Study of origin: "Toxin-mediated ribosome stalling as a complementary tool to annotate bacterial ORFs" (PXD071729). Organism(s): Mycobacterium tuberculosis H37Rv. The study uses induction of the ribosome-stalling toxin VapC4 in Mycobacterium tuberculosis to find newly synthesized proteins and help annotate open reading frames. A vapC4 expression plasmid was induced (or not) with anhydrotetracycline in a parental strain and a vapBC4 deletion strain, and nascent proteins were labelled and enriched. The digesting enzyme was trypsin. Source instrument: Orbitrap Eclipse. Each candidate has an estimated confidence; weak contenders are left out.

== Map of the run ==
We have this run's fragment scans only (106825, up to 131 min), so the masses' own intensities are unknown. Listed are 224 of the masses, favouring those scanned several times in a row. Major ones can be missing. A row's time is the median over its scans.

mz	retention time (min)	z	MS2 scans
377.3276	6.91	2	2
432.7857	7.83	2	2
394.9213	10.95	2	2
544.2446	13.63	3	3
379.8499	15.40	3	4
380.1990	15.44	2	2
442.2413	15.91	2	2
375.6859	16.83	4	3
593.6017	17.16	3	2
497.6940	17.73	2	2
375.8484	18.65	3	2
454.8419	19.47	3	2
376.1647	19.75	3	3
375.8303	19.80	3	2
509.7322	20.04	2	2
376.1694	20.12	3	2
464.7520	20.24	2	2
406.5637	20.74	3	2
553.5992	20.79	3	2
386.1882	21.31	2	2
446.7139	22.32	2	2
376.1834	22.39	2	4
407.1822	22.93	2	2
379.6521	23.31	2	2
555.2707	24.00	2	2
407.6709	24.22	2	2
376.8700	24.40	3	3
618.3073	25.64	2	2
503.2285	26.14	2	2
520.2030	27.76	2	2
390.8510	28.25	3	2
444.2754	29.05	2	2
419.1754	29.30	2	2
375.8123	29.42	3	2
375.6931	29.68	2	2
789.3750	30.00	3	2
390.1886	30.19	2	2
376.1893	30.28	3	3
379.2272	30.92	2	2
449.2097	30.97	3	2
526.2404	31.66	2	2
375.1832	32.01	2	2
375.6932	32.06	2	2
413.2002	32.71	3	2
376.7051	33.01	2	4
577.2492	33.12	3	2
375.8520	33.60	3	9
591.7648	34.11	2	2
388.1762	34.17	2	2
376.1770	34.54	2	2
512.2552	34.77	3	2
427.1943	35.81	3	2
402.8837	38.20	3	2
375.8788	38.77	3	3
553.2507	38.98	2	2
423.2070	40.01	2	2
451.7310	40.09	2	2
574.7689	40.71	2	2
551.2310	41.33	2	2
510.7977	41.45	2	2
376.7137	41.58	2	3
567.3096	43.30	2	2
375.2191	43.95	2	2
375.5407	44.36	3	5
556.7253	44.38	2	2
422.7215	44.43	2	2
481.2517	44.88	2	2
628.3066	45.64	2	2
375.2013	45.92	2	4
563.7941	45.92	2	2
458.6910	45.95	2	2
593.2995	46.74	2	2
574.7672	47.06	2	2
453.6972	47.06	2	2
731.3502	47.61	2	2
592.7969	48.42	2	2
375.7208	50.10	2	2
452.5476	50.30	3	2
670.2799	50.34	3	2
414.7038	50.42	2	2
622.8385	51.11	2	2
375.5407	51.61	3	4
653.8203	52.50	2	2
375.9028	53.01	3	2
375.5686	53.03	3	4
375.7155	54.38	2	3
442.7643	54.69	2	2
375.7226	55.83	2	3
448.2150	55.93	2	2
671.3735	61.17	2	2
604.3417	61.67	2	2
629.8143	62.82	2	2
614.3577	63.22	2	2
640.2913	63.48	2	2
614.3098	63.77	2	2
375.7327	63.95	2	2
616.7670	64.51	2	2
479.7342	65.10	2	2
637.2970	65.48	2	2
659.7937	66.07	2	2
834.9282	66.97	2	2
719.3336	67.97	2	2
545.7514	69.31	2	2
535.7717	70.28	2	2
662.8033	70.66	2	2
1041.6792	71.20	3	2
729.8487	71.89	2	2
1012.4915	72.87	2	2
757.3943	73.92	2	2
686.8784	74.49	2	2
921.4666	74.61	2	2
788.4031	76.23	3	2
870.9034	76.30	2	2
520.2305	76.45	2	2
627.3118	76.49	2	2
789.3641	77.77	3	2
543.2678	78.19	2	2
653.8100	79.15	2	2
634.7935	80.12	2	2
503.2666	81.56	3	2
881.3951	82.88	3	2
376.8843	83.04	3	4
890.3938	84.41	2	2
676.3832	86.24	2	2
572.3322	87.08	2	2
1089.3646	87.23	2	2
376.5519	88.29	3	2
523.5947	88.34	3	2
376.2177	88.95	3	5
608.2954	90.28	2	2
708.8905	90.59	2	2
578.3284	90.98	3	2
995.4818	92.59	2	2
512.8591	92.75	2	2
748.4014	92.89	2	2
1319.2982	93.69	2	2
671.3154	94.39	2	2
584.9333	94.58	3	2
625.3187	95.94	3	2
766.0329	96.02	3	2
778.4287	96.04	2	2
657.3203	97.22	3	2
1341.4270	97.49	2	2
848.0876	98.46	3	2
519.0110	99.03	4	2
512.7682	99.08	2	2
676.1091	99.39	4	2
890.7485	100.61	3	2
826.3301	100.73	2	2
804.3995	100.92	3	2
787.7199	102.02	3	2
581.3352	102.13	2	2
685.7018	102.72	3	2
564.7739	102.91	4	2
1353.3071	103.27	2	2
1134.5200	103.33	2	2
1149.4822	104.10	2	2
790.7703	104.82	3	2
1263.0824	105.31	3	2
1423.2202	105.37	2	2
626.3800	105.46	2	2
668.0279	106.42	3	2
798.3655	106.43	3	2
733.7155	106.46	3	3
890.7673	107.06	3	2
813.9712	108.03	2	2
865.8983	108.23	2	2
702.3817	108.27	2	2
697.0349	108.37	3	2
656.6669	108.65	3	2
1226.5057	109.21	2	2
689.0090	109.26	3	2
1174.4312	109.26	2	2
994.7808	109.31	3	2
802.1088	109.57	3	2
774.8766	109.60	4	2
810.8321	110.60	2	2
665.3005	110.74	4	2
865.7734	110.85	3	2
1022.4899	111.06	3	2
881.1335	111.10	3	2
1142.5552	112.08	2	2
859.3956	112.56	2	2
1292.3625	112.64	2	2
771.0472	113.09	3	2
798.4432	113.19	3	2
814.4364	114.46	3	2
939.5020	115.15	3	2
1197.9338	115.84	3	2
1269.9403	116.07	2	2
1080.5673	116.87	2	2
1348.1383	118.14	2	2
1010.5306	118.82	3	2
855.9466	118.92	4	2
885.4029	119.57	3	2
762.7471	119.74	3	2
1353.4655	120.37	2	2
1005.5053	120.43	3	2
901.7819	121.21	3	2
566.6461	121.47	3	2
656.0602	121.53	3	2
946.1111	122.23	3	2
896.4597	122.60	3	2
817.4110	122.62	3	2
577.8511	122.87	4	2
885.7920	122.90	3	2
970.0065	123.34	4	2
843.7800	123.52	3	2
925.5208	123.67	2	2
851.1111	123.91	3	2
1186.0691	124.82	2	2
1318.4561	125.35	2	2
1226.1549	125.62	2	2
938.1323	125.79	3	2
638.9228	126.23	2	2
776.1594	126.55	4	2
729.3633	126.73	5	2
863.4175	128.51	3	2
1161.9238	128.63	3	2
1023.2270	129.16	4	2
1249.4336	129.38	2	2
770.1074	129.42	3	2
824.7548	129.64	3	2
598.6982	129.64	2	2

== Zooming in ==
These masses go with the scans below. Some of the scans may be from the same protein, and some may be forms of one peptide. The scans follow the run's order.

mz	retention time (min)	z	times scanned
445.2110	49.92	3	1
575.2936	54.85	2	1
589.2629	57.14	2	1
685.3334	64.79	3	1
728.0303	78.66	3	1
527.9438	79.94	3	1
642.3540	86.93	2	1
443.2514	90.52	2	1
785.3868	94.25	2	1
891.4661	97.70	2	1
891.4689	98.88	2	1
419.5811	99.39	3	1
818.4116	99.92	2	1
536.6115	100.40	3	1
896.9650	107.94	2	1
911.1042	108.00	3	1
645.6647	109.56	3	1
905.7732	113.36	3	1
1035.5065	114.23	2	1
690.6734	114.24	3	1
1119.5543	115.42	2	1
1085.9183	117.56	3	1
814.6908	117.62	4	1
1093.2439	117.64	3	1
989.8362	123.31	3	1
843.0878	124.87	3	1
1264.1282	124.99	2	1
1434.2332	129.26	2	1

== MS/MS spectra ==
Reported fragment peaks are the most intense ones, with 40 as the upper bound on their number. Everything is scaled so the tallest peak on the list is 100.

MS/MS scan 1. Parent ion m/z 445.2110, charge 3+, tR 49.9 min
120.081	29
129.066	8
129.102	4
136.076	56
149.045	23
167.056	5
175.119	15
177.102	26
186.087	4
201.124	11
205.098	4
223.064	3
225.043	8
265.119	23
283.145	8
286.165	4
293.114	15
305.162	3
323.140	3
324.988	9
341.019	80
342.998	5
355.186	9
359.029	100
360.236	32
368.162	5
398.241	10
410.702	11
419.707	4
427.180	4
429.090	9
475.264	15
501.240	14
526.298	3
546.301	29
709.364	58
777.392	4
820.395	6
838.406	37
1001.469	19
Potential peptides:
1. GAGFYEYADGKR (prob. 0.99)
From: Probable fatty oxidation protein FadB (fadB, O53872)
Ions assigned:
120.081	29	F immonium
129.066	8	b2+
129.102	4	?
136.076	56	Y immonium
149.045	23	?
167.056	5	?
175.119	15	y1+
177.102	26	int(GF-CO)
186.087	4	b3+
201.124	11	?
205.098	4	int(GF)
223.064	3	?
225.043	8	?
265.119	23	int(YE-CO)
283.145	8	?
286.165	4	?
293.114	15	int(YE)
305.162	3	?
323.140	3	?
324.988	9	?
341.019	80	?
342.998	5	?
355.186	9	y6++
359.029	100	?
360.236	32	y3+
368.162	5	int(GFY)
398.241	10	?
410.702	11	y7-H2O++
419.707	4	y7++
427.180	4	?
429.090	9	?
475.264	15	y4+
501.240	14	y8++
526.298	3	?
546.301	29	y5+
709.364	58	y6+
777.392	4	?
820.395	6	y7-H2O+
838.406	37	y7+
1001.469	19	y8+

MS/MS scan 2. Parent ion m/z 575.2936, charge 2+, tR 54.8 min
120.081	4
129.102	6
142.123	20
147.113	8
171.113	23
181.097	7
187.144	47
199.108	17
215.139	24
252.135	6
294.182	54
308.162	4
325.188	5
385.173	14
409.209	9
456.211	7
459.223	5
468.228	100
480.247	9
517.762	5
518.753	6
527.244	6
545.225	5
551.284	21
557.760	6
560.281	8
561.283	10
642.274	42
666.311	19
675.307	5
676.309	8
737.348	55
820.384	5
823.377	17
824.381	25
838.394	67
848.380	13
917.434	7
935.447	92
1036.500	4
Potential peptides:
1. ITPTADAADFK (prob. 0.99)
From: Probable fatty oxidation protein FadB (fadB, O53872)
Ions assigned:
120.081	4	F immonium
129.102	6	y1-H2O+
142.123	20	?
147.113	8	y1+
171.113	23	int(TP-CO)
181.097	7	int(TP-H2O)
187.144	47	a2+
199.108	17	int(TP)
215.139	24	b2+
252.135	6	?
294.182	54	y2+
308.162	4	?
325.188	5	?
385.173	14	int(PTAD)
409.209	9	y3+
456.211	7	int(PTADA)
459.223	5	y9-H2O++
468.228	100	y9++
480.247	9	y4+
517.762	5	?
518.753	6	y10++
527.244	6	int(PTADAA)
545.225	5	?
551.284	21	y5+
557.760	6	?
560.281	8	?
561.283	10	?
642.274	42	?
666.311	19	y6+
675.307	5	?
676.309	8	?
737.348	55	y7+
820.384	5	y8-H2O+
823.377	17	?
824.381	25	?
838.394	67	y8+
848.380	13	?
917.434	7	y9-H2O+
935.447	92	y9+
1036.500	4	y10+

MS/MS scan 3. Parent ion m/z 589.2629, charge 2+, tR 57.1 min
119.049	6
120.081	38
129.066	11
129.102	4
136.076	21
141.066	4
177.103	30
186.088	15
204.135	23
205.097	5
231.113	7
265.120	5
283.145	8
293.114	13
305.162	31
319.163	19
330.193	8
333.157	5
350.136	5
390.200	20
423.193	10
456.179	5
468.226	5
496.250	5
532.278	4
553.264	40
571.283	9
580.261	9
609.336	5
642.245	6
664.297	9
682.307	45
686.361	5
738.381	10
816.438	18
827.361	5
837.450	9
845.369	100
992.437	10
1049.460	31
Relative to scan 1, the neutral mass is about 156.10 Da lighter. The peaks in common include that scan's b2+ and b3+. Moved by the same mass: scan 1's y3+ to 204.135 (y2+ here), y4+ to 319.163 (y3+ here), y5+ to 390.200 (y4+ here), y6+ to 553.264 (y5+ here), y7+ to 682.307 (y6+ here).
Potential peptides:
1. GAGFYEYADGK (prob. 0.99)
From: Probable fatty oxidation protein FadB (fadB, O53872)
Ions assigned:
119.049	6	?
120.081	38	F immonium
129.066	11	b2+
129.102	4	y1-H2O+
136.076	21	Y immonium
141.066	4	?
177.103	30	int(GF-CO)
186.088	15	b3+
204.135	23	y2+
205.097	5	int(GF)
231.113	7	?
265.120	5	int(YE-CO)
283.145	8	?
293.114	13	int(YE)
305.162	31	a4+
319.163	19	y3+
330.193	8	?
333.157	5	b4+
350.136	5	int(YAD)
390.200	20	y4+
423.193	10	y7++
456.179	5	int(YEY)
468.226	5	?
496.250	5	?
532.278	4	?
553.264	40	y5+
571.283	9	?
580.261	9	precursor-H2O++
609.336	5	?
642.245	6	?
664.297	9	y6-H2O+
682.307	45	y6+
686.361	5	?
738.381	10	?
816.438	18	?
827.361	5	y7-H2O+
837.450	9	?
845.369	100	y7+
992.437	10	y8+
1049.460	31	y9+
Probable second peptide in the scan: NPEVEITYGR, 2+, precursor 589.30. Ions: y4+ at 496.250 | y5+ at 609.336 | y6+ at 738.381 | y7+ at 837.450

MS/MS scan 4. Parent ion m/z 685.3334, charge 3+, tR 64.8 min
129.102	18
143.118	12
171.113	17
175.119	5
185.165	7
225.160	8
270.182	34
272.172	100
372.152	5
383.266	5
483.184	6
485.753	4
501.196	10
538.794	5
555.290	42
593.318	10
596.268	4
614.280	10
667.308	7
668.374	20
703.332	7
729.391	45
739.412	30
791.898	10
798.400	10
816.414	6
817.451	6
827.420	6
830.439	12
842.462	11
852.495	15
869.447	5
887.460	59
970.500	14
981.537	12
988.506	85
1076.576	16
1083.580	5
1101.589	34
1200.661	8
Potential peptides:
1. GVEDAGGTYQPHPAEAVVEK (prob. 0.60)
From: Probable fatty oxidation protein FadB (fadB, O53872), if the peptide is right
Ions assigned:
129.102	18	a2+
143.118	12	?
171.113	17	?
175.119	5	?
185.165	7	?
225.160	8	?
270.182	34	?
272.172	100	?
372.152	5	?
383.266	5	?
483.184	6	?
485.753	4	?
501.196	10	?
538.794	5	y10++
555.290	42	?
593.318	10	?
596.268	4	?
614.280	10	?
667.308	7	?
668.374	20	?
703.332	7	?
729.391	45	?
739.412	30	?
791.898	10	y15++
798.400	10	?
816.414	6	?
817.451	6	?
827.420	6	y16++
830.439	12	?
842.462	11	y8+
852.495	15	?
869.447	5	?
887.460	59	?
970.500	14	?
981.537	12	?
988.506	85	?
1076.576	16	y10+
1083.580	5	?
1101.589	34	?
1200.661	8	?
Probable second peptide in the scan: AVVITGTPEQLSR, 2+, precursor 685.89. Ions: b2+ at 171.113 | y1+ at 175.119 | b3+ at 270.182 | b4+ at 383.266 | y6+ at 729.391 | y7+ at 830.439 | y8+ at 887.460 | y9+ at 988.506 | y10+ at 1101.589 | y11+ at 1200.661

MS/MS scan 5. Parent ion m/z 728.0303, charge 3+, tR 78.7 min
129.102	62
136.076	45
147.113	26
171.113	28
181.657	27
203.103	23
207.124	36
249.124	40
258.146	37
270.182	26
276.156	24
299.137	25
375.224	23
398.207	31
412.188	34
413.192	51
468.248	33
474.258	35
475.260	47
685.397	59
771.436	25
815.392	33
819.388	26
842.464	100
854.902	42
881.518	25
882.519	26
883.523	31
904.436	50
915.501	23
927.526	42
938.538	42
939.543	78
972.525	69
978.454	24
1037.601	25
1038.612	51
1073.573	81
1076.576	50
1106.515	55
Potential peptides:
1. KGVEDAGGTYQPHPAEAVVEK (prob. 0.90)
From: Probable fatty oxidation protein FadB (fadB, O53872)
Ions assigned:
129.102	62	y1-H2O+
136.076	45	Y immonium
147.113	26	y1+
171.113	28	?
181.657	27	?
203.103	23	?
207.124	36	?
249.124	40	?
258.146	37	y2-H2O+
270.182	26	int(AVV)
276.156	24	y2+
299.137	25	?
375.224	23	y3+
398.207	31	?
412.188	34	?
413.192	51	?
468.248	33	int(PAEAV)
474.258	35	?
475.260	47	?
685.397	59	?
771.436	25	?
815.392	33	b9+
819.388	26	b16++
842.464	100	y8+
854.902	42	b17++
881.518	25	?
882.519	26	?
883.523	31	?
904.436	50	b18++
915.501	23	?
927.526	42	?
938.538	42	?
939.543	78	?
972.525	69	?
978.454	24	b10+
1037.601	25	?
1038.612	51	?
1073.573	81	?
1076.576	50	y10+
1106.515	55	b11+

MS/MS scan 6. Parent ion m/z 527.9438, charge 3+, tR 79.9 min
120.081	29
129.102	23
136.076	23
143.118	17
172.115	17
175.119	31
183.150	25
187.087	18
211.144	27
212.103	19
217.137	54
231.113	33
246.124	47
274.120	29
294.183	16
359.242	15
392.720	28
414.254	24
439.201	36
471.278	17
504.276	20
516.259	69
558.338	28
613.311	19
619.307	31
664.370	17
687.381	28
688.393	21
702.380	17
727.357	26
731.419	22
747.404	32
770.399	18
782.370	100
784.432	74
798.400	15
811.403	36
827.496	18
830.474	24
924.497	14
Potential peptides:
1. RFPDPNAPEAQAIR (prob. 0.99)
From: Biotin-dependent long chain acyl-coenzyme A carboxylase beta4 subunit (accD4, O53578)
Ions assigned:
120.081	29	F immonium
129.102	23	?
136.076	23	?
143.118	17	?
172.115	17	?
175.119	31	y1+
183.150	25	?
187.087	18	?
211.144	27	?
212.103	19	?
217.137	54	?
231.113	33	?
246.124	47	?
274.120	29	?
294.183	16	?
359.242	15	y3+
392.720	28	y7++
414.254	24	?
439.201	36	?
471.278	17	?
504.276	20	?
516.259	69	b4+
558.338	28	y5+
613.311	19	b5+
619.307	31	?
664.370	17	?
687.381	28	y6+
688.393	21	?
702.380	17	?
727.357	26	b6+
731.419	22	?
747.404	32	?
770.399	18	a7+
782.370	100	?
784.432	74	y7+
798.400	15	b7+
811.403	36	?
827.496	18	?
830.474	24	?
924.497	14	?

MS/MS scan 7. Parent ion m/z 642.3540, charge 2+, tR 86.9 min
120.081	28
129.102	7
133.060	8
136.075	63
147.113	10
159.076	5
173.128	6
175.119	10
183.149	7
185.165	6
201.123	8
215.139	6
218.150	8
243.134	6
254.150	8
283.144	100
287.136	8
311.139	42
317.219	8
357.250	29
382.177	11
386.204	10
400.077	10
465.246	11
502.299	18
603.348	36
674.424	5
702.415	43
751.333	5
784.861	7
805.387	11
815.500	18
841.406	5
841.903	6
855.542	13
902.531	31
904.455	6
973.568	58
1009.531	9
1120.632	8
Potential peptides:
1. YFASLVTGQVAK (prob. 0.99)
From: Probable fatty oxidation protein FadB (fadB, O53872)
Ions assigned:
120.081	28	F immonium
129.102	7	y1-H2O+
133.060	8	?
136.075	63	Y immonium
147.113	10	y1+
159.076	5	int(AS)
173.128	6	?
175.119	10	?
183.149	7	?
185.165	6	?
201.123	8	y2-NH3+
215.139	6	?
218.150	8	y2+
243.134	6	?
254.150	8	?
283.144	100	a2+
287.136	8	int(TGQ)
311.139	42	b2+
317.219	8	y3+
357.250	29	?
382.177	11	b3+
386.204	10	int(VTGQ)
400.077	10	?
465.246	11	?
502.299	18	y5+
603.348	36	y6+
674.424	5	?
702.415	43	y7+
751.333	5	?
784.861	7	?
805.387	11	?
815.500	18	y8+
841.406	5	?
841.903	6	?
855.542	13	?
902.531	31	y9+
904.455	6	?
973.568	58	y10+
1009.531	9	?
1120.632	8	y11+
Probable second peptide in the scan: HVEVPDQVVAVGDDAM[Oxidation]VK, 3+, precursor 641.99. Ions: b4+ at 465.246 | y7+ at 751.333 | b7+ at 805.387 | b8+ at 904.455

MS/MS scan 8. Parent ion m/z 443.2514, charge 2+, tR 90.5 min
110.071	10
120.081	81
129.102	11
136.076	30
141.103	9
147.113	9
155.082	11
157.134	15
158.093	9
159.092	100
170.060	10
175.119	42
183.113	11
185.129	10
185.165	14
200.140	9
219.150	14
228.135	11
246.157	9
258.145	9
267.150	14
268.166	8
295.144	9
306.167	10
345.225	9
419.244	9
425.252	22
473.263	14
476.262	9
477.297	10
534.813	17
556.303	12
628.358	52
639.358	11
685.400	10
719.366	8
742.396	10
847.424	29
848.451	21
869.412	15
Potential peptides:
1. SGLWPGLR (prob. 0.90)
From: Probable fatty oxidation protein FadB (fadB, O53872)
Ions assigned:
110.071	10	?
120.081	81	?
129.102	11	?
136.076	30	?
141.103	9	?
147.113	9	?
155.082	11	?
157.134	15	?
158.093	9	y1-NH3+
159.092	100	W immonium
170.060	10	?
175.119	42	y1+
183.113	11	?
185.129	10	?
185.165	14	?
200.140	9	?
219.150	14	?
228.135	11	?
246.157	9	?
258.145	9	b3+
267.150	14	?
268.166	8	int(PGL)
295.144	9	?
306.167	10	y5-NH3++
345.225	9	y3+
419.244	9	?
425.252	22	y4-NH3+
473.263	14	?
476.262	9	?
477.297	10	?
534.813	17	?
556.303	12	?
628.358	52	y5+
639.358	11	?
685.400	10	?
719.366	8	?
742.396	10	?
847.424	29	?
848.451	21	?
869.412	15	?

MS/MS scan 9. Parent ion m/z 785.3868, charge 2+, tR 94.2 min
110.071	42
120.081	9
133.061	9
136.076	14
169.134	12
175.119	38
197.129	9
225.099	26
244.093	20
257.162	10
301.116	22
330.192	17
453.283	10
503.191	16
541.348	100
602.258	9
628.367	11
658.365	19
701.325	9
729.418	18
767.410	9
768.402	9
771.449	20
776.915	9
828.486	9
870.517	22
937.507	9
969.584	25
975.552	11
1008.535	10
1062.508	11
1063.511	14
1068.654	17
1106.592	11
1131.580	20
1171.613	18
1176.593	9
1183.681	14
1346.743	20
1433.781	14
Potential peptides:
1. DQGYMFVTGPDVIK (prob. 0.99)
From: Biotin-dependent long chain acyl-coenzyme A carboxylase beta4 subunit (accD4, O53578)
Ions assigned:
110.071	42	?
120.081	9	F immonium
133.061	9	?
136.076	14	Y immonium
169.134	12	?
175.119	38	?
197.129	9	?
225.099	26	?
244.093	20	b2+
257.162	10	?
301.116	22	b3+
330.192	17	?
453.283	10	?
503.191	16	?
541.348	100	?
602.258	9	?
628.367	11	y6+
658.365	19	?
701.325	9	?
729.418	18	y7+
767.410	9	?
768.402	9	?
771.449	20	?
776.915	9	?
828.486	9	y8+
870.517	22	?
937.507	9	?
969.584	25	?
975.552	11	y9+
1008.535	10	?
1062.508	11	?
1063.511	14	?
1068.654	17	?
1106.592	11	y10+
1131.580	20	?
1171.613	18	?
1176.593	9	?
1183.681	14	?
1346.743	20	?
1433.781	14	?
Probable second peptide in the scan: HSYDVVVIGAGGAGLR, 2+, precursor 785.92. Ions: y1+ at 175.119 | b2+ at 225.099 | b4+ at 503.191 | b5+ at 602.258 | y8+ at 658.365 | b6+ at 701.325 | y9+ at 771.449 | y10+ at 870.517 | y11+ at 969.584 | y12+ at 1068.654 | y13+ at 1183.681 | y14+ at 1346.743 | y15+ at 1433.781

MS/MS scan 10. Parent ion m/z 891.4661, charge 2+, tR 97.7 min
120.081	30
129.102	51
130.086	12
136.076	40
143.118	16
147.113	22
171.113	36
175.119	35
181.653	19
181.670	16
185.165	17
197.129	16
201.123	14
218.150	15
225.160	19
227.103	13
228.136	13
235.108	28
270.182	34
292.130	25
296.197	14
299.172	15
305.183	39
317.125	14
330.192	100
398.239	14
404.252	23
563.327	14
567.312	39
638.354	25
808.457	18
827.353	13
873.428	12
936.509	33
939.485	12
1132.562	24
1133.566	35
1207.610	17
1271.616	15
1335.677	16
Potential peptides:
1. IGVLGAGMM[Oxidation]GAGIAYVSAK (prob. 0.55)
2. IGVLGAGM[Oxidation]MGAGIAYVSAK (prob. 0.45)
Too few site-determining ions to place the modification firmly.
From: Probable fatty oxidation protein FadB (fadB, O53872)
Ions assigned (first sequence):
120.081	30	?
129.102	51	y1-H2O+
130.086	12	y1-NH3+
136.076	40	Y immonium
143.118	16	a2+
147.113	22	y1+
171.113	36	b2+
175.119	35	?
181.653	19	?
181.670	16	?
185.165	17	?
197.129	16	?
201.123	14	y2-NH3+
218.150	15	y2+
225.160	19	?
227.103	13	?
228.136	13	?
235.108	28	?
270.182	34	b3+
292.130	25	?
296.197	14	?
299.172	15	int(LGAG)
305.183	39	y3+
317.125	14	int(GAGM)
330.192	100	?
398.239	14	?
404.252	23	y4+
563.327	14	?
567.312	39	y5+
638.354	25	y6+
808.457	18	y8+
827.353	13	?
873.428	12	?
936.509	33	y10+
939.485	12	?
1132.562	24	?
1133.566	35	?
1207.610	17	y13-CH4SO+
1271.616	15	y13+
1335.677	16	y15-CH4SO+

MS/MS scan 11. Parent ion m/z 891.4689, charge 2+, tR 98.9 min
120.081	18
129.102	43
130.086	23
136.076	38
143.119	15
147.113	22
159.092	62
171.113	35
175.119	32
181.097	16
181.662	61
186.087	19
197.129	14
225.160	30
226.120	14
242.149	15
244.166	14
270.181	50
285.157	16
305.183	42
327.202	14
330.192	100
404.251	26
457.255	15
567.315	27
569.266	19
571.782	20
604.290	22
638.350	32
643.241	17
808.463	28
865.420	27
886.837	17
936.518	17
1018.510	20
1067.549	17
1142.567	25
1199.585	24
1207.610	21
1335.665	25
Potential peptides:
1. IGVLGAGM[Oxidation]MGAGIAYVSAK (prob. 0.95)
From: Probable fatty oxidation protein FadB (fadB, O53872)
Ions assigned:
120.081	18	?
129.102	43	y1-H2O+
130.086	23	y1-NH3+
136.076	38	Y immonium
143.119	15	a2+
147.113	22	y1+
159.092	62	?
171.113	35	b2+
175.119	32	?
181.097	16	?
181.662	61	?
186.087	19	int(GAG)
197.129	14	?
225.160	30	?
226.120	14	?
242.149	15	int(LGA)
244.166	14	?
270.181	50	b3+
285.157	16	?
305.183	42	y3+
327.202	14	int(GVLG)
330.192	100	?
404.251	26	y4+
457.255	15	?
567.315	27	y5+
569.266	19	?
571.782	20	?
604.290	22	?
638.350	32	y6+
643.241	17	?
808.463	28	y8+
865.420	27	?
886.837	17	?
936.518	17	y10+
1018.510	20	?
1067.549	17	y11+
1142.567	25	?
1199.585	24	?
1207.610	21	y13-CH4SO+
1335.665	25	?

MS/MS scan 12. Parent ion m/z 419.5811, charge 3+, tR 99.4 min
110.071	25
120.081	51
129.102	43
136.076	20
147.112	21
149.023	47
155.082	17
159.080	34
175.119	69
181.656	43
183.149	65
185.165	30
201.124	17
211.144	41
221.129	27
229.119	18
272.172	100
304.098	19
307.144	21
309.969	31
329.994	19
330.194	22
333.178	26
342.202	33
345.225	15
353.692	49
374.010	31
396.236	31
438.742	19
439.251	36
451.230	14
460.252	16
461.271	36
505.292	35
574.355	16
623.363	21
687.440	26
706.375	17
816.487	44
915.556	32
Potential peptides:
1. MPLVEIIKGEK (prob. 0.99)
From: Probable fatty oxidation protein FadB (fadB, O53872)
Ions assigned:
110.071	25	?
120.081	51	?
129.102	43	y1-H2O+
136.076	20	?
147.112	21	y1+
149.023	47	?
155.082	17	?
159.080	34	?
175.119	69	?
181.656	43	?
183.149	65	?
185.165	30	?
201.124	17	?
211.144	41	?
221.129	27	?
229.119	18	?
272.172	100	?
304.098	19	?
307.144	21	?
309.969	31	?
329.994	19	?
330.194	22	?
333.178	26	y3+
342.202	33	?
345.225	15	?
353.692	49	?
374.010	31	?
396.236	31	?
438.742	19	?
439.251	36	?
451.230	14	?
460.252	16	?
461.271	36	y4+
505.292	35	?
574.355	16	y5+
623.363	21	?
687.440	26	y6+
706.375	17	?
816.487	44	y7+
915.556	32	y8+

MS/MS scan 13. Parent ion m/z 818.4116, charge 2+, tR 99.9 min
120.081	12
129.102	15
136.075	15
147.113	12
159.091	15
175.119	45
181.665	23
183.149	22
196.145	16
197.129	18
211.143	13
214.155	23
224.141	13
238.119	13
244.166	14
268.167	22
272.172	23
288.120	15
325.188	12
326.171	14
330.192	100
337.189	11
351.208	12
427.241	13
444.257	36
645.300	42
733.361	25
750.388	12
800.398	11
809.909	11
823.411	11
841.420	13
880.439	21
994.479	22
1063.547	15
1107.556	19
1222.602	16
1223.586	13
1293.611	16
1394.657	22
Potential peptides:
1. QLTADLNFAW[Dioxidation]PTAR (prob. 0.90)
From: Biotin-dependent long chain acyl-coenzyme A carboxylase beta4 subunit (accD4, O53578)
Ions assigned:
120.081	12	F immonium
129.102	15	?
136.075	15	?
147.113	12	?
159.091	15	W immonium
175.119	45	y1+
181.665	23	?
183.149	22	?
196.145	16	?
197.129	18	?
211.143	13	?
214.155	23	a2+
224.141	13	b2-H2O+
238.119	13	?
244.166	14	?
268.167	22	?
272.172	23	?
288.120	15	int(TAD)
325.188	12	b3-H2O+
326.171	14	b3-NH3+
330.192	100	?
337.189	11	?
351.208	12	?
427.241	13	?
444.257	36	y4+
645.300	42	y5-NH3+
733.361	25	y6+
750.388	12	?
800.398	11	?
809.909	11	precursor-NH3++
823.411	11	?
841.420	13	?
880.439	21	y7+
994.479	22	y8+
1063.547	15	?
1107.556	19	y9+
1222.602	16	y10+
1223.586	13	?
1293.611	16	y11+
1394.657	22	y12+

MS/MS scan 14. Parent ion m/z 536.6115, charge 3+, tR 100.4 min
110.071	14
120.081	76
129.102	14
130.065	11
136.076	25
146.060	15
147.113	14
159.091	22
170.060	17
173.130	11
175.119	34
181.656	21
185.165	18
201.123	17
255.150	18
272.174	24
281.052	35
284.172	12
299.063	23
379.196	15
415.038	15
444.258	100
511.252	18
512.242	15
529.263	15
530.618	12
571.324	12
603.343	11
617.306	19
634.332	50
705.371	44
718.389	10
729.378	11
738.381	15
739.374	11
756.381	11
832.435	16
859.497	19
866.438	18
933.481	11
Potential peptides:
1. QLTADLNFAW[Trp->Kynurenin]PTAR (prob. 0.40)
From: Biotin-dependent long chain acyl-coenzyme A carboxylase beta4 subunit (accD4, O53578), if the peptide is right
Ions assigned:
110.071	14	?
120.081	76	F immonium
129.102	14	?
130.065	11	?
136.076	25	?
146.060	15	?
147.113	14	?
159.091	22	W immonium
170.060	17	?
173.130	11	?
175.119	34	y1+
181.656	21	?
185.165	18	?
201.123	17	?
255.150	18	?
272.174	24	?
281.052	35	?
284.172	12	?
299.063	23	?
379.196	15	?
415.038	15	?
444.258	100	y4+
511.252	18	b5-H2O+
512.242	15	?
529.263	15	b5+
530.618	12	?
571.324	12	?
603.343	11	?
617.306	19	y5-NH3+
634.332	50	y5+
705.371	44	y6+
718.389	10	?
729.378	11	?
738.381	15	b7-H2O+
739.374	11	?
756.381	11	?
832.435	16	?
859.497	19	?
866.438	18	?
933.481	11	?

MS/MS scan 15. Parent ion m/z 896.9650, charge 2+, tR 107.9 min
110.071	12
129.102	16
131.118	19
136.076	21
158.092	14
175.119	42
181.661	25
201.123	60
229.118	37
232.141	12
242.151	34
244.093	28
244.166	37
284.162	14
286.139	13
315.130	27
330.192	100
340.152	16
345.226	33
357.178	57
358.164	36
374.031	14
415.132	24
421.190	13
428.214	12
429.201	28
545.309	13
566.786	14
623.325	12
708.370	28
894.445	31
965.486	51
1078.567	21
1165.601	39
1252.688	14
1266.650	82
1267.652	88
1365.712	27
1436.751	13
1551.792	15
Potential peptides:
1. IQDAVTSLAWYAELGR (prob. 0.99)
From: Biotin-dependent long chain acyl-coenzyme A carboxylase beta4 subunit (accD4, O53578)
Ions assigned:
110.071	12	?
129.102	16	?
131.118	19	?
136.076	21	Y immonium
158.092	14	y1-NH3+
175.119	42	y1+
181.661	25	?
201.123	60	int(VT)
229.118	37	?
232.141	12	y2+
242.151	34	b2+
244.093	28	int(QD)
244.166	37	?
284.162	14	?
286.139	13	int(DAV)
315.130	27	int(QDA)
330.192	100	?
340.152	16	b3-NH3+
345.226	33	y3+
357.178	57	b3+
358.164	36	?
374.031	14	?
415.132	24	?
421.190	13	int(AWY)
428.214	12	b4+
429.201	28	?
545.309	13	y5+
566.786	14	?
623.325	12	?
708.370	28	y6+
894.445	31	y7+
965.486	51	y8+
1078.567	21	y9+
1165.601	39	y10+
1252.688	14	?
1266.650	82	y11+
1267.652	88	y11+ M+1
1365.712	27	y12+
1436.751	13	y13+
1551.792	15	y14+

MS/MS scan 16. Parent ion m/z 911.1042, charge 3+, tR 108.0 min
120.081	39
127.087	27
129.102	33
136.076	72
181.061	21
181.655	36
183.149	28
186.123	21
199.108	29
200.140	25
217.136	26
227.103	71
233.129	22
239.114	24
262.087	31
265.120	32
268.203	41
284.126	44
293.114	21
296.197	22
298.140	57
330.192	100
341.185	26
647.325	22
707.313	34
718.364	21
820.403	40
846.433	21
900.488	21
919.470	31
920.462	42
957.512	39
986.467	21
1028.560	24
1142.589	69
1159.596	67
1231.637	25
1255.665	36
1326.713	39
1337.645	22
Potential peptides:
1. NM[Oxidation]M[Oxidation]QAFFFDLQAINAGGSRPEGIGK (prob. 0.90)
From: Probable fatty oxidation protein FadB (fadB, O53872)
Ions assigned:
120.081	39	F immonium
127.087	27	?
129.102	33	y1-H2O+
136.076	72	?
181.061	21	?
181.655	36	?
183.149	28	?
186.123	21	y2-H2O+
199.108	29	?
200.140	25	?
217.136	26	?
227.103	71	?
233.129	22	?
239.114	24	?
262.087	31	b2+
265.120	32	?
268.203	41	?
284.126	44	int(PEG)
293.114	21	?
296.197	22	?
298.140	57	?
330.192	100	?
341.185	26	?
647.325	22	?
707.313	34	?
718.364	21	?
820.403	40	?
846.433	21	?
900.488	21	y9+
919.470	31	?
920.462	42	?
957.512	39	y10+
986.467	21	?
1028.560	24	y11+
1142.589	69	y12+
1159.596	67	?
1231.637	25	?
1255.665	36	y13+
1326.713	39	y14+
1337.645	22	?

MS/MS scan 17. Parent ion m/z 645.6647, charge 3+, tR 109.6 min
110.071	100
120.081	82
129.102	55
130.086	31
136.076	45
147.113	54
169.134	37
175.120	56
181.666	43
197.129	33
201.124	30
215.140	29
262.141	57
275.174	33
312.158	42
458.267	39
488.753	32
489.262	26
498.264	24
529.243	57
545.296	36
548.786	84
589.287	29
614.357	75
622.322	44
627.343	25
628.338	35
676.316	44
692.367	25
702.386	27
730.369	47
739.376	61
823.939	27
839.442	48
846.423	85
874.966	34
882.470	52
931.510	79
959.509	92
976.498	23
Potential peptides:
1. RQEDFIGIHFFSPVDK (prob. 0.99)
From: Probable fatty oxidation protein FadB (fadB, O53872)
Ions assigned:
110.071	100	H immonium
120.081	82	F immonium
129.102	55	y1-H2O+
130.086	31	y1-NH3+
136.076	45	?
147.113	54	y1+
169.134	37	int(PV-CO)
175.120	56	?
181.666	43	?
197.129	33	int(PV)
201.124	30	?
215.140	29	?
262.141	57	y2+
275.174	33	?
312.158	42	int(PVD)
458.267	39	y4+
488.753	32	y8++
489.262	26	?
498.264	24	?
529.243	57	b4+
545.296	36	y5+
548.786	84	b9++
589.287	29	?
614.357	75	?
622.322	44	b10++
627.343	25	?
628.338	35	?
676.316	44	b5+
692.367	25	y6+
702.386	27	?
730.369	47	b12-H2O++
739.376	61	b12++
823.939	27	?
839.442	48	y7+
846.423	85	b7+
874.966	34	?
882.470	52	?
931.510	79	a8+
959.509	92	b8+
976.498	23	y8+

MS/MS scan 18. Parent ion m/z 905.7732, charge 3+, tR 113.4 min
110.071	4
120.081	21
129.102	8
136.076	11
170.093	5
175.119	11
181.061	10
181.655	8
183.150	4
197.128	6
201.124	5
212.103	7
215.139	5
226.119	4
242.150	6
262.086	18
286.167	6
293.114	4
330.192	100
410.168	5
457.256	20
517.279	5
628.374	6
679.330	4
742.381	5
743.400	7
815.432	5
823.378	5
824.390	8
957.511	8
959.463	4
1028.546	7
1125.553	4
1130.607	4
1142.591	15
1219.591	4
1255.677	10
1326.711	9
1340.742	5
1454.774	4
Relative to scan 16, the neutral mass is about 15.99 Da lighter. Recurring here: scan 16's b2+, y10+, y11+, y12+, y13+ and y14+.
Potential peptides:
1. NM[Oxidation]MQAFFFDLQAINAGGSRPEGIGK (prob. 0.85)
From: Probable fatty oxidation protein FadB (fadB, O53872)
Ions assigned:
110.071	4	?
120.081	21	F immonium
129.102	8	y1-H2O+
136.076	11	?
170.093	5	?
175.119	11	?
181.061	10	?
181.655	8	?
183.150	4	?
197.128	6	?
201.124	5	?
212.103	7	?
215.139	5	?
226.119	4	?
242.150	6	?
262.086	18	b2+
286.167	6	?
293.114	4	?
330.192	100	?
410.168	5	int(FFD)
457.256	20	?
517.279	5	?
628.374	6	?
679.330	4	?
742.381	5	?
743.400	7	?
815.432	5	?
823.378	5	?
824.390	8	?
957.511	8	y10+
959.463	4	?
1028.546	7	y11+
1125.553	4	y12-NH3+
1130.607	4	?
1142.591	15	y12+
1219.591	4	?
1255.677	10	y13+
1326.711	9	y14+
1340.742	5	?
1454.774	4	y15+

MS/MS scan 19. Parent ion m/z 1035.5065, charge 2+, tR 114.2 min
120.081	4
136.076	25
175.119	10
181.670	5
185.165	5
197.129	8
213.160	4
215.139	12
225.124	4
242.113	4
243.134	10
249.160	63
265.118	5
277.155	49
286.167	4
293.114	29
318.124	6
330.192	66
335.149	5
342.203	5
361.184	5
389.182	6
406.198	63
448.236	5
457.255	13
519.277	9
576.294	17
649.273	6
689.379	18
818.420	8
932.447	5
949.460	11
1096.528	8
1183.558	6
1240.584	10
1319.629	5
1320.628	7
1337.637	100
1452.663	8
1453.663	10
Potential peptides:
1. IYELVDPGSFMEIGALC[Carbamidomethyl]R (prob. 0.99)
From: Biotin-dependent long chain acyl-coenzyme A carboxylase beta4 subunit (accD4, O53578)
Ions assigned:
120.081	4	F immonium
136.076	25	Y immonium
175.119	10	y1+
181.670	5	?
185.165	5	int(LV-CO)
197.129	8	?
213.160	4	int(LV)
215.139	12	int(EL-CO)
225.124	4	int(EL-H2O)
242.113	4	int(PGS)
243.134	10	int(EL)
249.160	63	a2+
265.118	5	int(YE-CO)
277.155	49	b2+
286.167	4	?
293.114	29	int(YE)
318.124	6	y2-NH3+
330.192	66	?
335.149	5	y2+
342.203	5	int(ELV)
361.184	5	?
389.182	6	int(PGSF)
406.198	63	b3+
448.236	5	y3+
457.255	13	?
519.277	9	b4+
576.294	17	y5+
649.273	6	?
689.379	18	y6+
818.420	8	y7+
932.447	5	?
949.460	11	y8+
1096.528	8	y9+
1183.558	6	y10+
1240.584	10	y11+
1319.629	5	y12-H2O+
1320.628	7	y12-H2O+ M+1
1337.637	100	y12+
1452.663	8	y13+
1453.663	10	y13+ M+1

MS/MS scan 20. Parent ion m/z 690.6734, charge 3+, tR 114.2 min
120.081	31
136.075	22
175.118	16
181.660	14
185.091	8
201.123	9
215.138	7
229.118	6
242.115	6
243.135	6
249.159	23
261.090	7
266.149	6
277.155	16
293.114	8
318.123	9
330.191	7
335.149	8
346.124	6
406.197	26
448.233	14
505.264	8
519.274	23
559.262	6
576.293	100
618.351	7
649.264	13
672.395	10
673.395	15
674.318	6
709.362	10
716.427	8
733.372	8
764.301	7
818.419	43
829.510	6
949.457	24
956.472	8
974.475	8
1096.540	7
The same neutral mass as scan 19, at another charge and at about the same time. Recurring here: that scan's b4+, y1+, y2+, y3+, y5+, y7+, y8+ and y9+.
Potential peptides:
1. IYELVDPGSFMEIGALC[Carbamidomethyl]R (prob. 0.99)
From: Biotin-dependent long chain acyl-coenzyme A carboxylase beta4 subunit (accD4, O53578)
Ions assigned:
120.081	31	F immonium
136.075	22	Y immonium
175.118	16	y1+
181.660	14	?
185.091	8	?
201.123	9	?
215.138	7	int(EL-CO)
229.118	6	?
242.115	6	int(PGS)
243.135	6	int(EL)
249.159	23	a2+
261.090	7	int(ME)
266.149	6	?
277.155	16	b2+
293.114	8	int(YE)
318.123	9	y2-NH3+
330.191	7	?
335.149	8	y2+
346.124	6	?
406.197	26	b3+
448.233	14	y3+
505.264	8	int(YELV)
519.274	23	b4+
559.262	6	y5-NH3+
576.293	100	y5+
618.351	7	b5+
649.264	13	int(PGSFME)
672.395	10	?
673.395	15	?
674.318	6	?
709.362	10	?
716.427	8	?
733.372	8	b6+
764.301	7	?
818.419	43	y7+
829.510	6	?
949.457	24	y8+
956.472	8	b9-H2O+
974.475	8	b9+
1096.540	7	y9+

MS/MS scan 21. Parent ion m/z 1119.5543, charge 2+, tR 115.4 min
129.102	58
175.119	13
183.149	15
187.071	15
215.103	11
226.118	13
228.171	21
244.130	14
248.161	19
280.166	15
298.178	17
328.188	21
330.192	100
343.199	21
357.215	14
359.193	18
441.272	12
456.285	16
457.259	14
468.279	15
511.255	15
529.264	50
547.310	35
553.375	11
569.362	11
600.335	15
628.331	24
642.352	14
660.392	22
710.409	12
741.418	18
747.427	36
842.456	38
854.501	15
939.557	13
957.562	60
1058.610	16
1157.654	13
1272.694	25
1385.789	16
Potential peptides:
1. SFVENYNLNMAIPWIAAER (prob. 0.60)
From: Biotin-dependent long chain acyl-coenzyme A carboxylase beta4 subunit (accD4, O53578), if the peptide is right
Ions assigned:
129.102	58	?
175.119	13	y1+
183.149	15	?
187.071	15	?
215.103	11	?
226.118	13	?
228.171	21	?
244.130	14	?
248.161	19	?
280.166	15	?
298.178	17	?
328.188	21	?
330.192	100	?
343.199	21	?
357.215	14	?
359.193	18	?
441.272	12	?
456.285	16	?
457.259	14	?
468.279	15	?
511.255	15	?
529.264	50	?
547.310	35	?
553.375	11	?
569.362	11	?
600.335	15	?
628.331	24	?
642.352	14	?
660.392	22	?
710.409	12	?
741.418	18	?
747.427	36	?
842.456	38	y7+
854.501	15	?
939.557	13	?
957.562	60	?
1058.610	16	?
1157.654	13	?
1272.694	25	?
1385.789	16	?
Probable second peptide in the scan: GEVKDVLLLDVTPLSLGIETK, 2+, precursor 1120.15. Ions: b2+ at 187.071 | y2+ at 248.161 | b5+ at 529.264 | y5+ at 547.310 | b6+ at 628.331 | y6+ at 660.392 | b7+ at 741.418 | y7+ at 747.427 | b8+ at 854.501 | y9+ at 957.562 | y10+ at 1058.610 | y13+ at 1385.789

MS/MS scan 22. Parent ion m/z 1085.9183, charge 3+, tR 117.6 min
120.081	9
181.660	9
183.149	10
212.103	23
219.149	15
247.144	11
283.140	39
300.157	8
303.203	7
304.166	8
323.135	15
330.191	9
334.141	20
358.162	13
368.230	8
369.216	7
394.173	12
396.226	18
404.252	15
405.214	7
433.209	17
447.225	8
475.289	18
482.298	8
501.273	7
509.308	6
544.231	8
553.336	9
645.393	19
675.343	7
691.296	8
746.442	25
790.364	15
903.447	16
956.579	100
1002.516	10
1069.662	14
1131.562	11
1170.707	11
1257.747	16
Potential peptides:
1. VFGEIEDIVEPNAILGSNTSTLPITGLATGVK (prob. 0.99)
From: Probable fatty oxidation protein FadB (fadB, O53872)
Ions assigned:
120.081	9	F immonium
181.660	9	?
183.149	10	?
212.103	23	int(PN)
219.149	15	a2+
247.144	11	b2+
283.140	39	int(PNA)
300.157	8	int(GEI)
303.203	7	y3+
304.166	8	b3+
323.135	15	?
330.191	9	?
334.141	20	int(FGE)
358.162	13	int(IED)
368.230	8	?
369.216	7	int(PITG)
394.173	12	?
396.226	18	int(PNAI)
404.252	15	y4+
405.214	7	a4+
433.209	17	b4+
447.225	8	int(FGEI)
475.289	18	y5+
482.298	8	int(PITGL)
501.273	7	?
509.308	6	int(PNAIL)
544.231	8	?
553.336	9	int(PITGLA)
645.393	19	y7+
675.343	7	?
691.296	8	?
746.442	25	y8+
790.364	15	b7+
903.447	16	b8+
956.579	100	y10+
1002.516	10	b9+
1069.662	14	y11+
1131.562	11	b10+
1170.707	11	y12+
1257.747	16	y13+

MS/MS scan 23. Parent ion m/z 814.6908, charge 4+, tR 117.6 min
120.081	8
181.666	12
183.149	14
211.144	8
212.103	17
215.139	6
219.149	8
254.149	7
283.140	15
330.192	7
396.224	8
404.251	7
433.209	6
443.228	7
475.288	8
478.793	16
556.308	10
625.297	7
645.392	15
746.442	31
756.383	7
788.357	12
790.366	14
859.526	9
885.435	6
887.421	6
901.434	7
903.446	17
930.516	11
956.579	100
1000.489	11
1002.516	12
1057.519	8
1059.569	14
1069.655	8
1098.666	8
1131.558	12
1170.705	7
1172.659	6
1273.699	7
Same neutral mass as scan 22, at another charge and at about the same time. Shared peaks include that scan's b10+, y4+, y5+, y7+, y8+, y10+, y11+ and y12+.
Potential peptides:
1. VFGEIEDIVEPNAILGSNTSTLPITGLATGVK (prob. 0.90)
From: Probable fatty oxidation protein FadB (fadB, O53872)
Ions assigned:
120.081	8	F immonium
181.666	12	?
183.149	14	int(LP-CO)
211.144	8	int(LP)
212.103	17	int(PN)
215.139	6	int(TL)
219.149	8	a2+
254.149	7	?
283.140	15	int(PNA)
330.192	7	?
396.224	8	int(PNAI)
404.251	7	y4+
433.209	6	b4+
443.228	7	?
475.288	8	y5+
478.793	16	y10++
556.308	10	?
625.297	7	?
645.392	15	y7+
746.442	31	y8+
756.383	7	?
788.357	12	?
790.366	14	b7+
859.526	9	y9+
885.435	6	b8-H2O+
887.421	6	?
901.434	7	?
903.446	17	b8+
930.516	11	?
956.579	100	y10+
1000.489	11	?
1002.516	12	b9+
1057.519	8	?
1059.569	14	?
1069.655	8	y11+
1098.666	8	?
1131.558	12	b10+
1170.705	7	y12+
1172.659	6	?
1273.699	7	?

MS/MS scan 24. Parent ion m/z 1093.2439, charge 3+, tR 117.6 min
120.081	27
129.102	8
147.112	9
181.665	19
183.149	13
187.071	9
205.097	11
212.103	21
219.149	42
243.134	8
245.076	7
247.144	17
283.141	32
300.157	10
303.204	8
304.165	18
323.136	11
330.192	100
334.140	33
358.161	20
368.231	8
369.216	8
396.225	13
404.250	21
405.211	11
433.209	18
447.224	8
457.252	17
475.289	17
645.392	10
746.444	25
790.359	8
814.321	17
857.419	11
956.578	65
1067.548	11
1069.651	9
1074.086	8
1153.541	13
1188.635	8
Potential peptides:
1. VFGEIEDIVEPNAILGSNTSTLPITGLATGVK, carrying a sodium ion in place of a proton (+21.982 Da) at an undetermined site (prob. 0.40)
From: Probable fatty oxidation protein FadB (fadB, O53872), if the peptide is right
Ions assigned:
120.081	27	F immonium
129.102	8	y1-H2O+
147.112	9	y1+
181.665	19	?
183.149	13	?
187.071	9	int(GE)
205.097	11	int(FG)
212.103	21	int(PN)
219.149	42	a2+
243.134	8	int(EI)
245.076	7	int(ED)
247.144	17	b2+
283.141	32	int(PNA)
300.157	10	int(GEI)
303.204	8	y3+
304.165	18	b3+
323.136	11	?
330.192	100	?
334.140	33	int(FGE)
358.161	20	int(IED)
368.231	8	?
369.216	8	int(PITG)
396.225	13	int(PNAI)
404.250	21	y4+
405.211	11	a4+
433.209	18	b4+
447.224	8	int(FGEI)
457.252	17	?
475.289	17	y5+
645.392	10	y7+
746.444	25	y8+
790.359	8	b7+
814.321	17	?
857.419	11	?
956.578	65	y10+
1067.548	11	?
1069.651	9	y11+
1074.086	8	?
1153.541	13	b10+
1188.635	8	?

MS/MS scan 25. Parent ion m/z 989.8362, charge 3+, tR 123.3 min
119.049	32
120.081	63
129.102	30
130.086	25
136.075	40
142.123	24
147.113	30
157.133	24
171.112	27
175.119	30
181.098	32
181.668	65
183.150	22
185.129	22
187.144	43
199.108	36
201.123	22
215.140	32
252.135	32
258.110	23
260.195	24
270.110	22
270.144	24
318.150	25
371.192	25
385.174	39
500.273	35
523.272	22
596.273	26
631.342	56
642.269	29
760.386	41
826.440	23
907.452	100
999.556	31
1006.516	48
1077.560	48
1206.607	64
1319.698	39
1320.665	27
Potential peptides:
1. ITPTADAADFKGVDFVIEAVFENQELK (prob. 0.90)
From: Probable fatty oxidation protein FadB (fadB, O53872)
Ions assigned:
119.049	32	?
120.081	63	F immonium
129.102	30	y1-H2O+
130.086	25	y1-NH3+
136.075	40	?
142.123	24	?
147.113	30	y1+
157.133	24	?
171.112	27	int(AV)
175.119	30	?
181.098	32	int(TP-H2O)
181.668	65	?
183.150	22	?
185.129	22	?
187.144	43	a2+
199.108	36	int(TP)
201.123	22	?
215.140	32	b2+
252.135	32	int(PTA-H2O)
258.110	23	int(QE)
260.195	24	y2+
270.110	22	?
270.144	24	int(PTA)
318.150	25	?
371.192	25	int(QEL)
385.174	39	int(PTAD)
500.273	35	y4-NH3+
523.272	22	?
596.273	26	?
631.342	56	y5+
642.269	29	?
760.386	41	y6+
826.440	23	?
907.452	100	y7+
999.556	31	?
1006.516	48	y8+
1077.560	48	y9+
1206.607	64	y10+
1319.698	39	y11+
1320.665	27	?

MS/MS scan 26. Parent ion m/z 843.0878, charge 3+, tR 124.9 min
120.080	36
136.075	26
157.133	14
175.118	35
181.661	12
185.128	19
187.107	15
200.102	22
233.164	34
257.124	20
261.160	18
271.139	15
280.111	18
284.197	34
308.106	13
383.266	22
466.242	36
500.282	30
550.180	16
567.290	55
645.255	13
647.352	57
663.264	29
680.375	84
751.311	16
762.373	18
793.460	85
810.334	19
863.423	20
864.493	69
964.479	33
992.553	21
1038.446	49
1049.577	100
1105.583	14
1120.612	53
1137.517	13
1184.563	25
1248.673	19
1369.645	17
Potential peptides:
1. IFDDGDFLDVAAQAGQAIITGYAR (prob. 0.99)
From: Biotin-dependent long chain acyl-coenzyme A carboxylase beta4 subunit (accD4, O53578)
Ions assigned:
120.080	36	F immonium
136.075	26	Y immonium
157.133	14	int(AI-CO)
175.118	35	y1+
181.661	12	?
185.128	19	int(AI)
187.107	15	?
200.102	22	int(AQ)
233.164	34	a2+
257.124	20	int(QAG)
261.160	18	b2+
271.139	15	int(AAQ)
280.111	18	?
284.197	34	?
308.106	13	?
383.266	22	?
466.242	36	y4+
500.282	30	?
550.180	16	?
567.290	55	y5+
645.255	13	b6-H2O+
647.352	57	?
663.264	29	b6+
680.375	84	y6+
751.311	16	?
762.373	18	?
793.460	85	y7+
810.334	19	b7+
863.423	20	?
864.493	69	y8+
964.479	33	?
992.553	21	y9+
1038.446	49	b9+
1049.577	100	y10+
1105.583	14	?
1120.612	53	y11+
1137.517	13	b10+
1184.563	25	?
1248.673	19	y12+
1369.645	17	?
Probable second peptide in the scan: C[Carbamidomethyl]FASDVAM[Oxidation]EVTTDAVQLFGGAGYTTDFPVER, 4+, precursor 843.39. Ions: b2+ at 308.106 | y4+ at 500.282 | y5+ at 647.352 | b7+ at 751.311 | y7+ at 863.423 | y8+ at 964.479 | y10+ at 1184.563 | y13+ at 1369.645

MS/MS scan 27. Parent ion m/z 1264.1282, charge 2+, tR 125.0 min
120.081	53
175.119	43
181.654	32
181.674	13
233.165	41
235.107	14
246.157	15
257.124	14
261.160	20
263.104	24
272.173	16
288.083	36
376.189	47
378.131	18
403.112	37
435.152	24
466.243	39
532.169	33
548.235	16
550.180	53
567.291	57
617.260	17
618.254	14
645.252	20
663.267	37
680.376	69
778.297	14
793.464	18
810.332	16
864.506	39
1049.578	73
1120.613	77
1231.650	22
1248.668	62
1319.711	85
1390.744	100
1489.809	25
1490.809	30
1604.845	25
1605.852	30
Same neutral mass as scan 26, at another charge and at about the same time. Shared peaks include that scan's y4+, y5+, y6+, y7+, y8+, y10+, y11+ and y12+.
Potential peptides:
1. IFDDGDFLDVAAQAGQAIITGYAR (prob. 0.99)
From: Biotin-dependent long chain acyl-coenzyme A carboxylase beta4 subunit (accD4, O53578)
Ions assigned:
120.081	53	F immonium
175.119	43	y1+
181.654	32	?
181.674	13	?
233.165	41	a2+
235.107	14	int(YA)
246.157	15	y2+
257.124	14	int(QAG)
261.160	20	b2+
263.104	24	int(FD)
272.173	16	?
288.083	36	int(DDG)
376.189	47	b3+
378.131	18	int(FDD)
403.112	37	int(DDGD)
435.152	24	int(FDDG)
466.243	39	y4+
532.169	33	?
548.235	16	b5+
550.180	53	?
567.291	57	y5+
617.260	17	?
618.254	14	?
645.252	20	b6-H2O+
663.267	37	b6+
680.376	69	y6+
778.297	14	?
793.464	18	y7+
810.332	16	b7+
864.506	39	y8+
1049.578	73	y10+
1120.613	77	y11+
1231.650	22	y12-NH3+
1248.668	62	y12+
1319.711	85	y13+
1390.744	100	y14+
1489.809	25	y15+
1490.809	30	y15+ M+1
1604.845	25	y16+
1605.852	30	y16+ M+1

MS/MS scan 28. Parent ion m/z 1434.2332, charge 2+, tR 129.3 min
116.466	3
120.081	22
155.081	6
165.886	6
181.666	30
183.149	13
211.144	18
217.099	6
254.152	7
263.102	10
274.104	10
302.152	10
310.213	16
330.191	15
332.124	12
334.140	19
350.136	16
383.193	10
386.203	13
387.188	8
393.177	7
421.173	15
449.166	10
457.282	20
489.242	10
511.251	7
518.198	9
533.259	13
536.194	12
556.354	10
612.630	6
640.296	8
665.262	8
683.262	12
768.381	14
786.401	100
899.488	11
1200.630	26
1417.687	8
Potential peptides:
1. FSDAFDIPLVFVVDTPGFLPGVEQEK picked at isotope +1 (prob. 0.90)
From: Biotin-dependent long chain acyl-coenzyme A carboxylase beta4 subunit (accD4, O53578)
Ions assigned:
116.466	3	?
120.081	22	F immonium
155.081	6	int(PG)
165.886	6	?
181.666	30	?
183.149	13	int(IP-CO)
211.144	18	int(IP)
217.099	6	b2-H2O+
254.152	7	int(PGV)
263.102	10	int(FD)
274.104	10	int(SDA)
302.152	10	int(PGF)
310.213	16	int(PLV)
330.191	15	?
332.124	12	b3-H2O+
334.140	19	int(DAF)
350.136	16	b3+
383.193	10	int(PGVE)
386.203	13	y3-H2O+
387.188	8	y3-NH3+
393.177	7	a4+
421.173	15	b4+
449.166	10	int(DAFD)
457.282	20	int(PLVF)
489.242	10	?
511.251	7	int(PGVEQ)
518.198	9	?
533.259	13	y4+
536.194	12	?
556.354	10	int(PLVFV)
612.630	6	?
640.296	8	int(PGVEQE)
665.262	8	b6-H2O+
683.262	12	?
768.381	14	?
786.401	100	y7+
899.488	11	y8+
1200.630	26	y11+
1417.687	8	?

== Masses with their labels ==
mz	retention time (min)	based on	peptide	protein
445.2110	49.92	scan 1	GAGFYEYADGKR	fadB
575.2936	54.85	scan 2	ITPTADAADFK	fadB
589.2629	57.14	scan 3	GAGFYEYADGK	fadB
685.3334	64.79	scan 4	GVEDAGGTYQPHPAEAVVEK (uncertain)	fadB, if the peptide is right
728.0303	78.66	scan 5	KGVEDAGGTYQPHPAEAVVEK	fadB
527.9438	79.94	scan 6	RFPDPNAPEAQAIR	accD4
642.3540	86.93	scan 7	YFASLVTGQVAK	fadB
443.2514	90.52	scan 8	SGLWPGLR	fadB
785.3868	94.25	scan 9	DQGYMFVTGPDVIK	accD4
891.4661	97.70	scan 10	IGVLGAGMM[Oxidation]GAGIAYVSAK (site uncertain)	fadB
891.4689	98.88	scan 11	IGVLGAGM[Oxidation]MGAGIAYVSAK	fadB
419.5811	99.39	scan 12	MPLVEIIKGEK	fadB
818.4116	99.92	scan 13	QLTADLNFAW[Dioxidation]PTAR	accD4
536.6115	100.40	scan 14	QLTADLNFAW[Trp->Kynurenin]PTAR (only a guess)	accD4, if the peptide is right
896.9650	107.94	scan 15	IQDAVTSLAWYAELGR	accD4
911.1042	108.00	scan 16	NM[Oxidation]M[Oxidation]QAFFFDLQAINAGGSRPEGIGK	fadB
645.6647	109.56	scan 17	RQEDFIGIHFFSPVDK	fadB
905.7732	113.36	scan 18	NM[Oxidation]MQAFFFDLQAINAGGSRPEGIGK	fadB
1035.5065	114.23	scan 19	IYELVDPGSFMEIGALC[Carbamidomethyl]R	accD4
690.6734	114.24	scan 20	IYELVDPGSFMEIGALC[Carbamidomethyl]R	accD4
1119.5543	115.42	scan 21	SFVENYNLNMAIPWIAAER (uncertain)	accD4, if the peptide is right
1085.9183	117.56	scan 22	VFGEIEDIVEPNAILGSNTSTLPITGLATGVK	fadB
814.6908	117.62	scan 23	VFGEIEDIVEPNAILGSNTSTLPITGLATGVK	fadB
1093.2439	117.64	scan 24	VFGEIEDIVEPNAILGSNTSTLPITGLATGVK and a sodium ion in place of a proton (+21.982 Da), position not fixed by the fragments (only a guess)	fadB, if the peptide is right
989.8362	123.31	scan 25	ITPTADAADFKGVDFVIEAVFENQELK	fadB
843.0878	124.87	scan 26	IFDDGDFLDVAAQAGQAIITGYAR	accD4
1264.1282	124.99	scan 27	IFDDGDFLDVAAQAGQAIITGYAR	accD4
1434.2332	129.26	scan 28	FSDAFDIPLVFVVDTPGFLPGVEQEK picked at isotope +1	accD4

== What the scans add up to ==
- Scans 1, 2, 3, 5, 7, 8, 10, 11, 12, 16, 17, 18, 22, 23 and 25: 12 peptides of Probable fatty oxidation protein FadB (fadB, O53872). These scans cover residues 286-322, 328-346, 393-419, 422-480, 569-589 and 601-620 of its 720 residues. Scans 4 and 24 may belong here too.
- Scans 6, 9, 13, 15, 19, 20, 26, 27 and 28: 7 peptides of Biotin-dependent long chain acyl-coenzyme A carboxylase beta4 subunit (accD4, O53578). These scans cover residues 49-66, 138-153, 191-204, 296-319, 353-378, 419-432 and 448-461 of its 522 residues. Scans 14 and 21 may belong here too.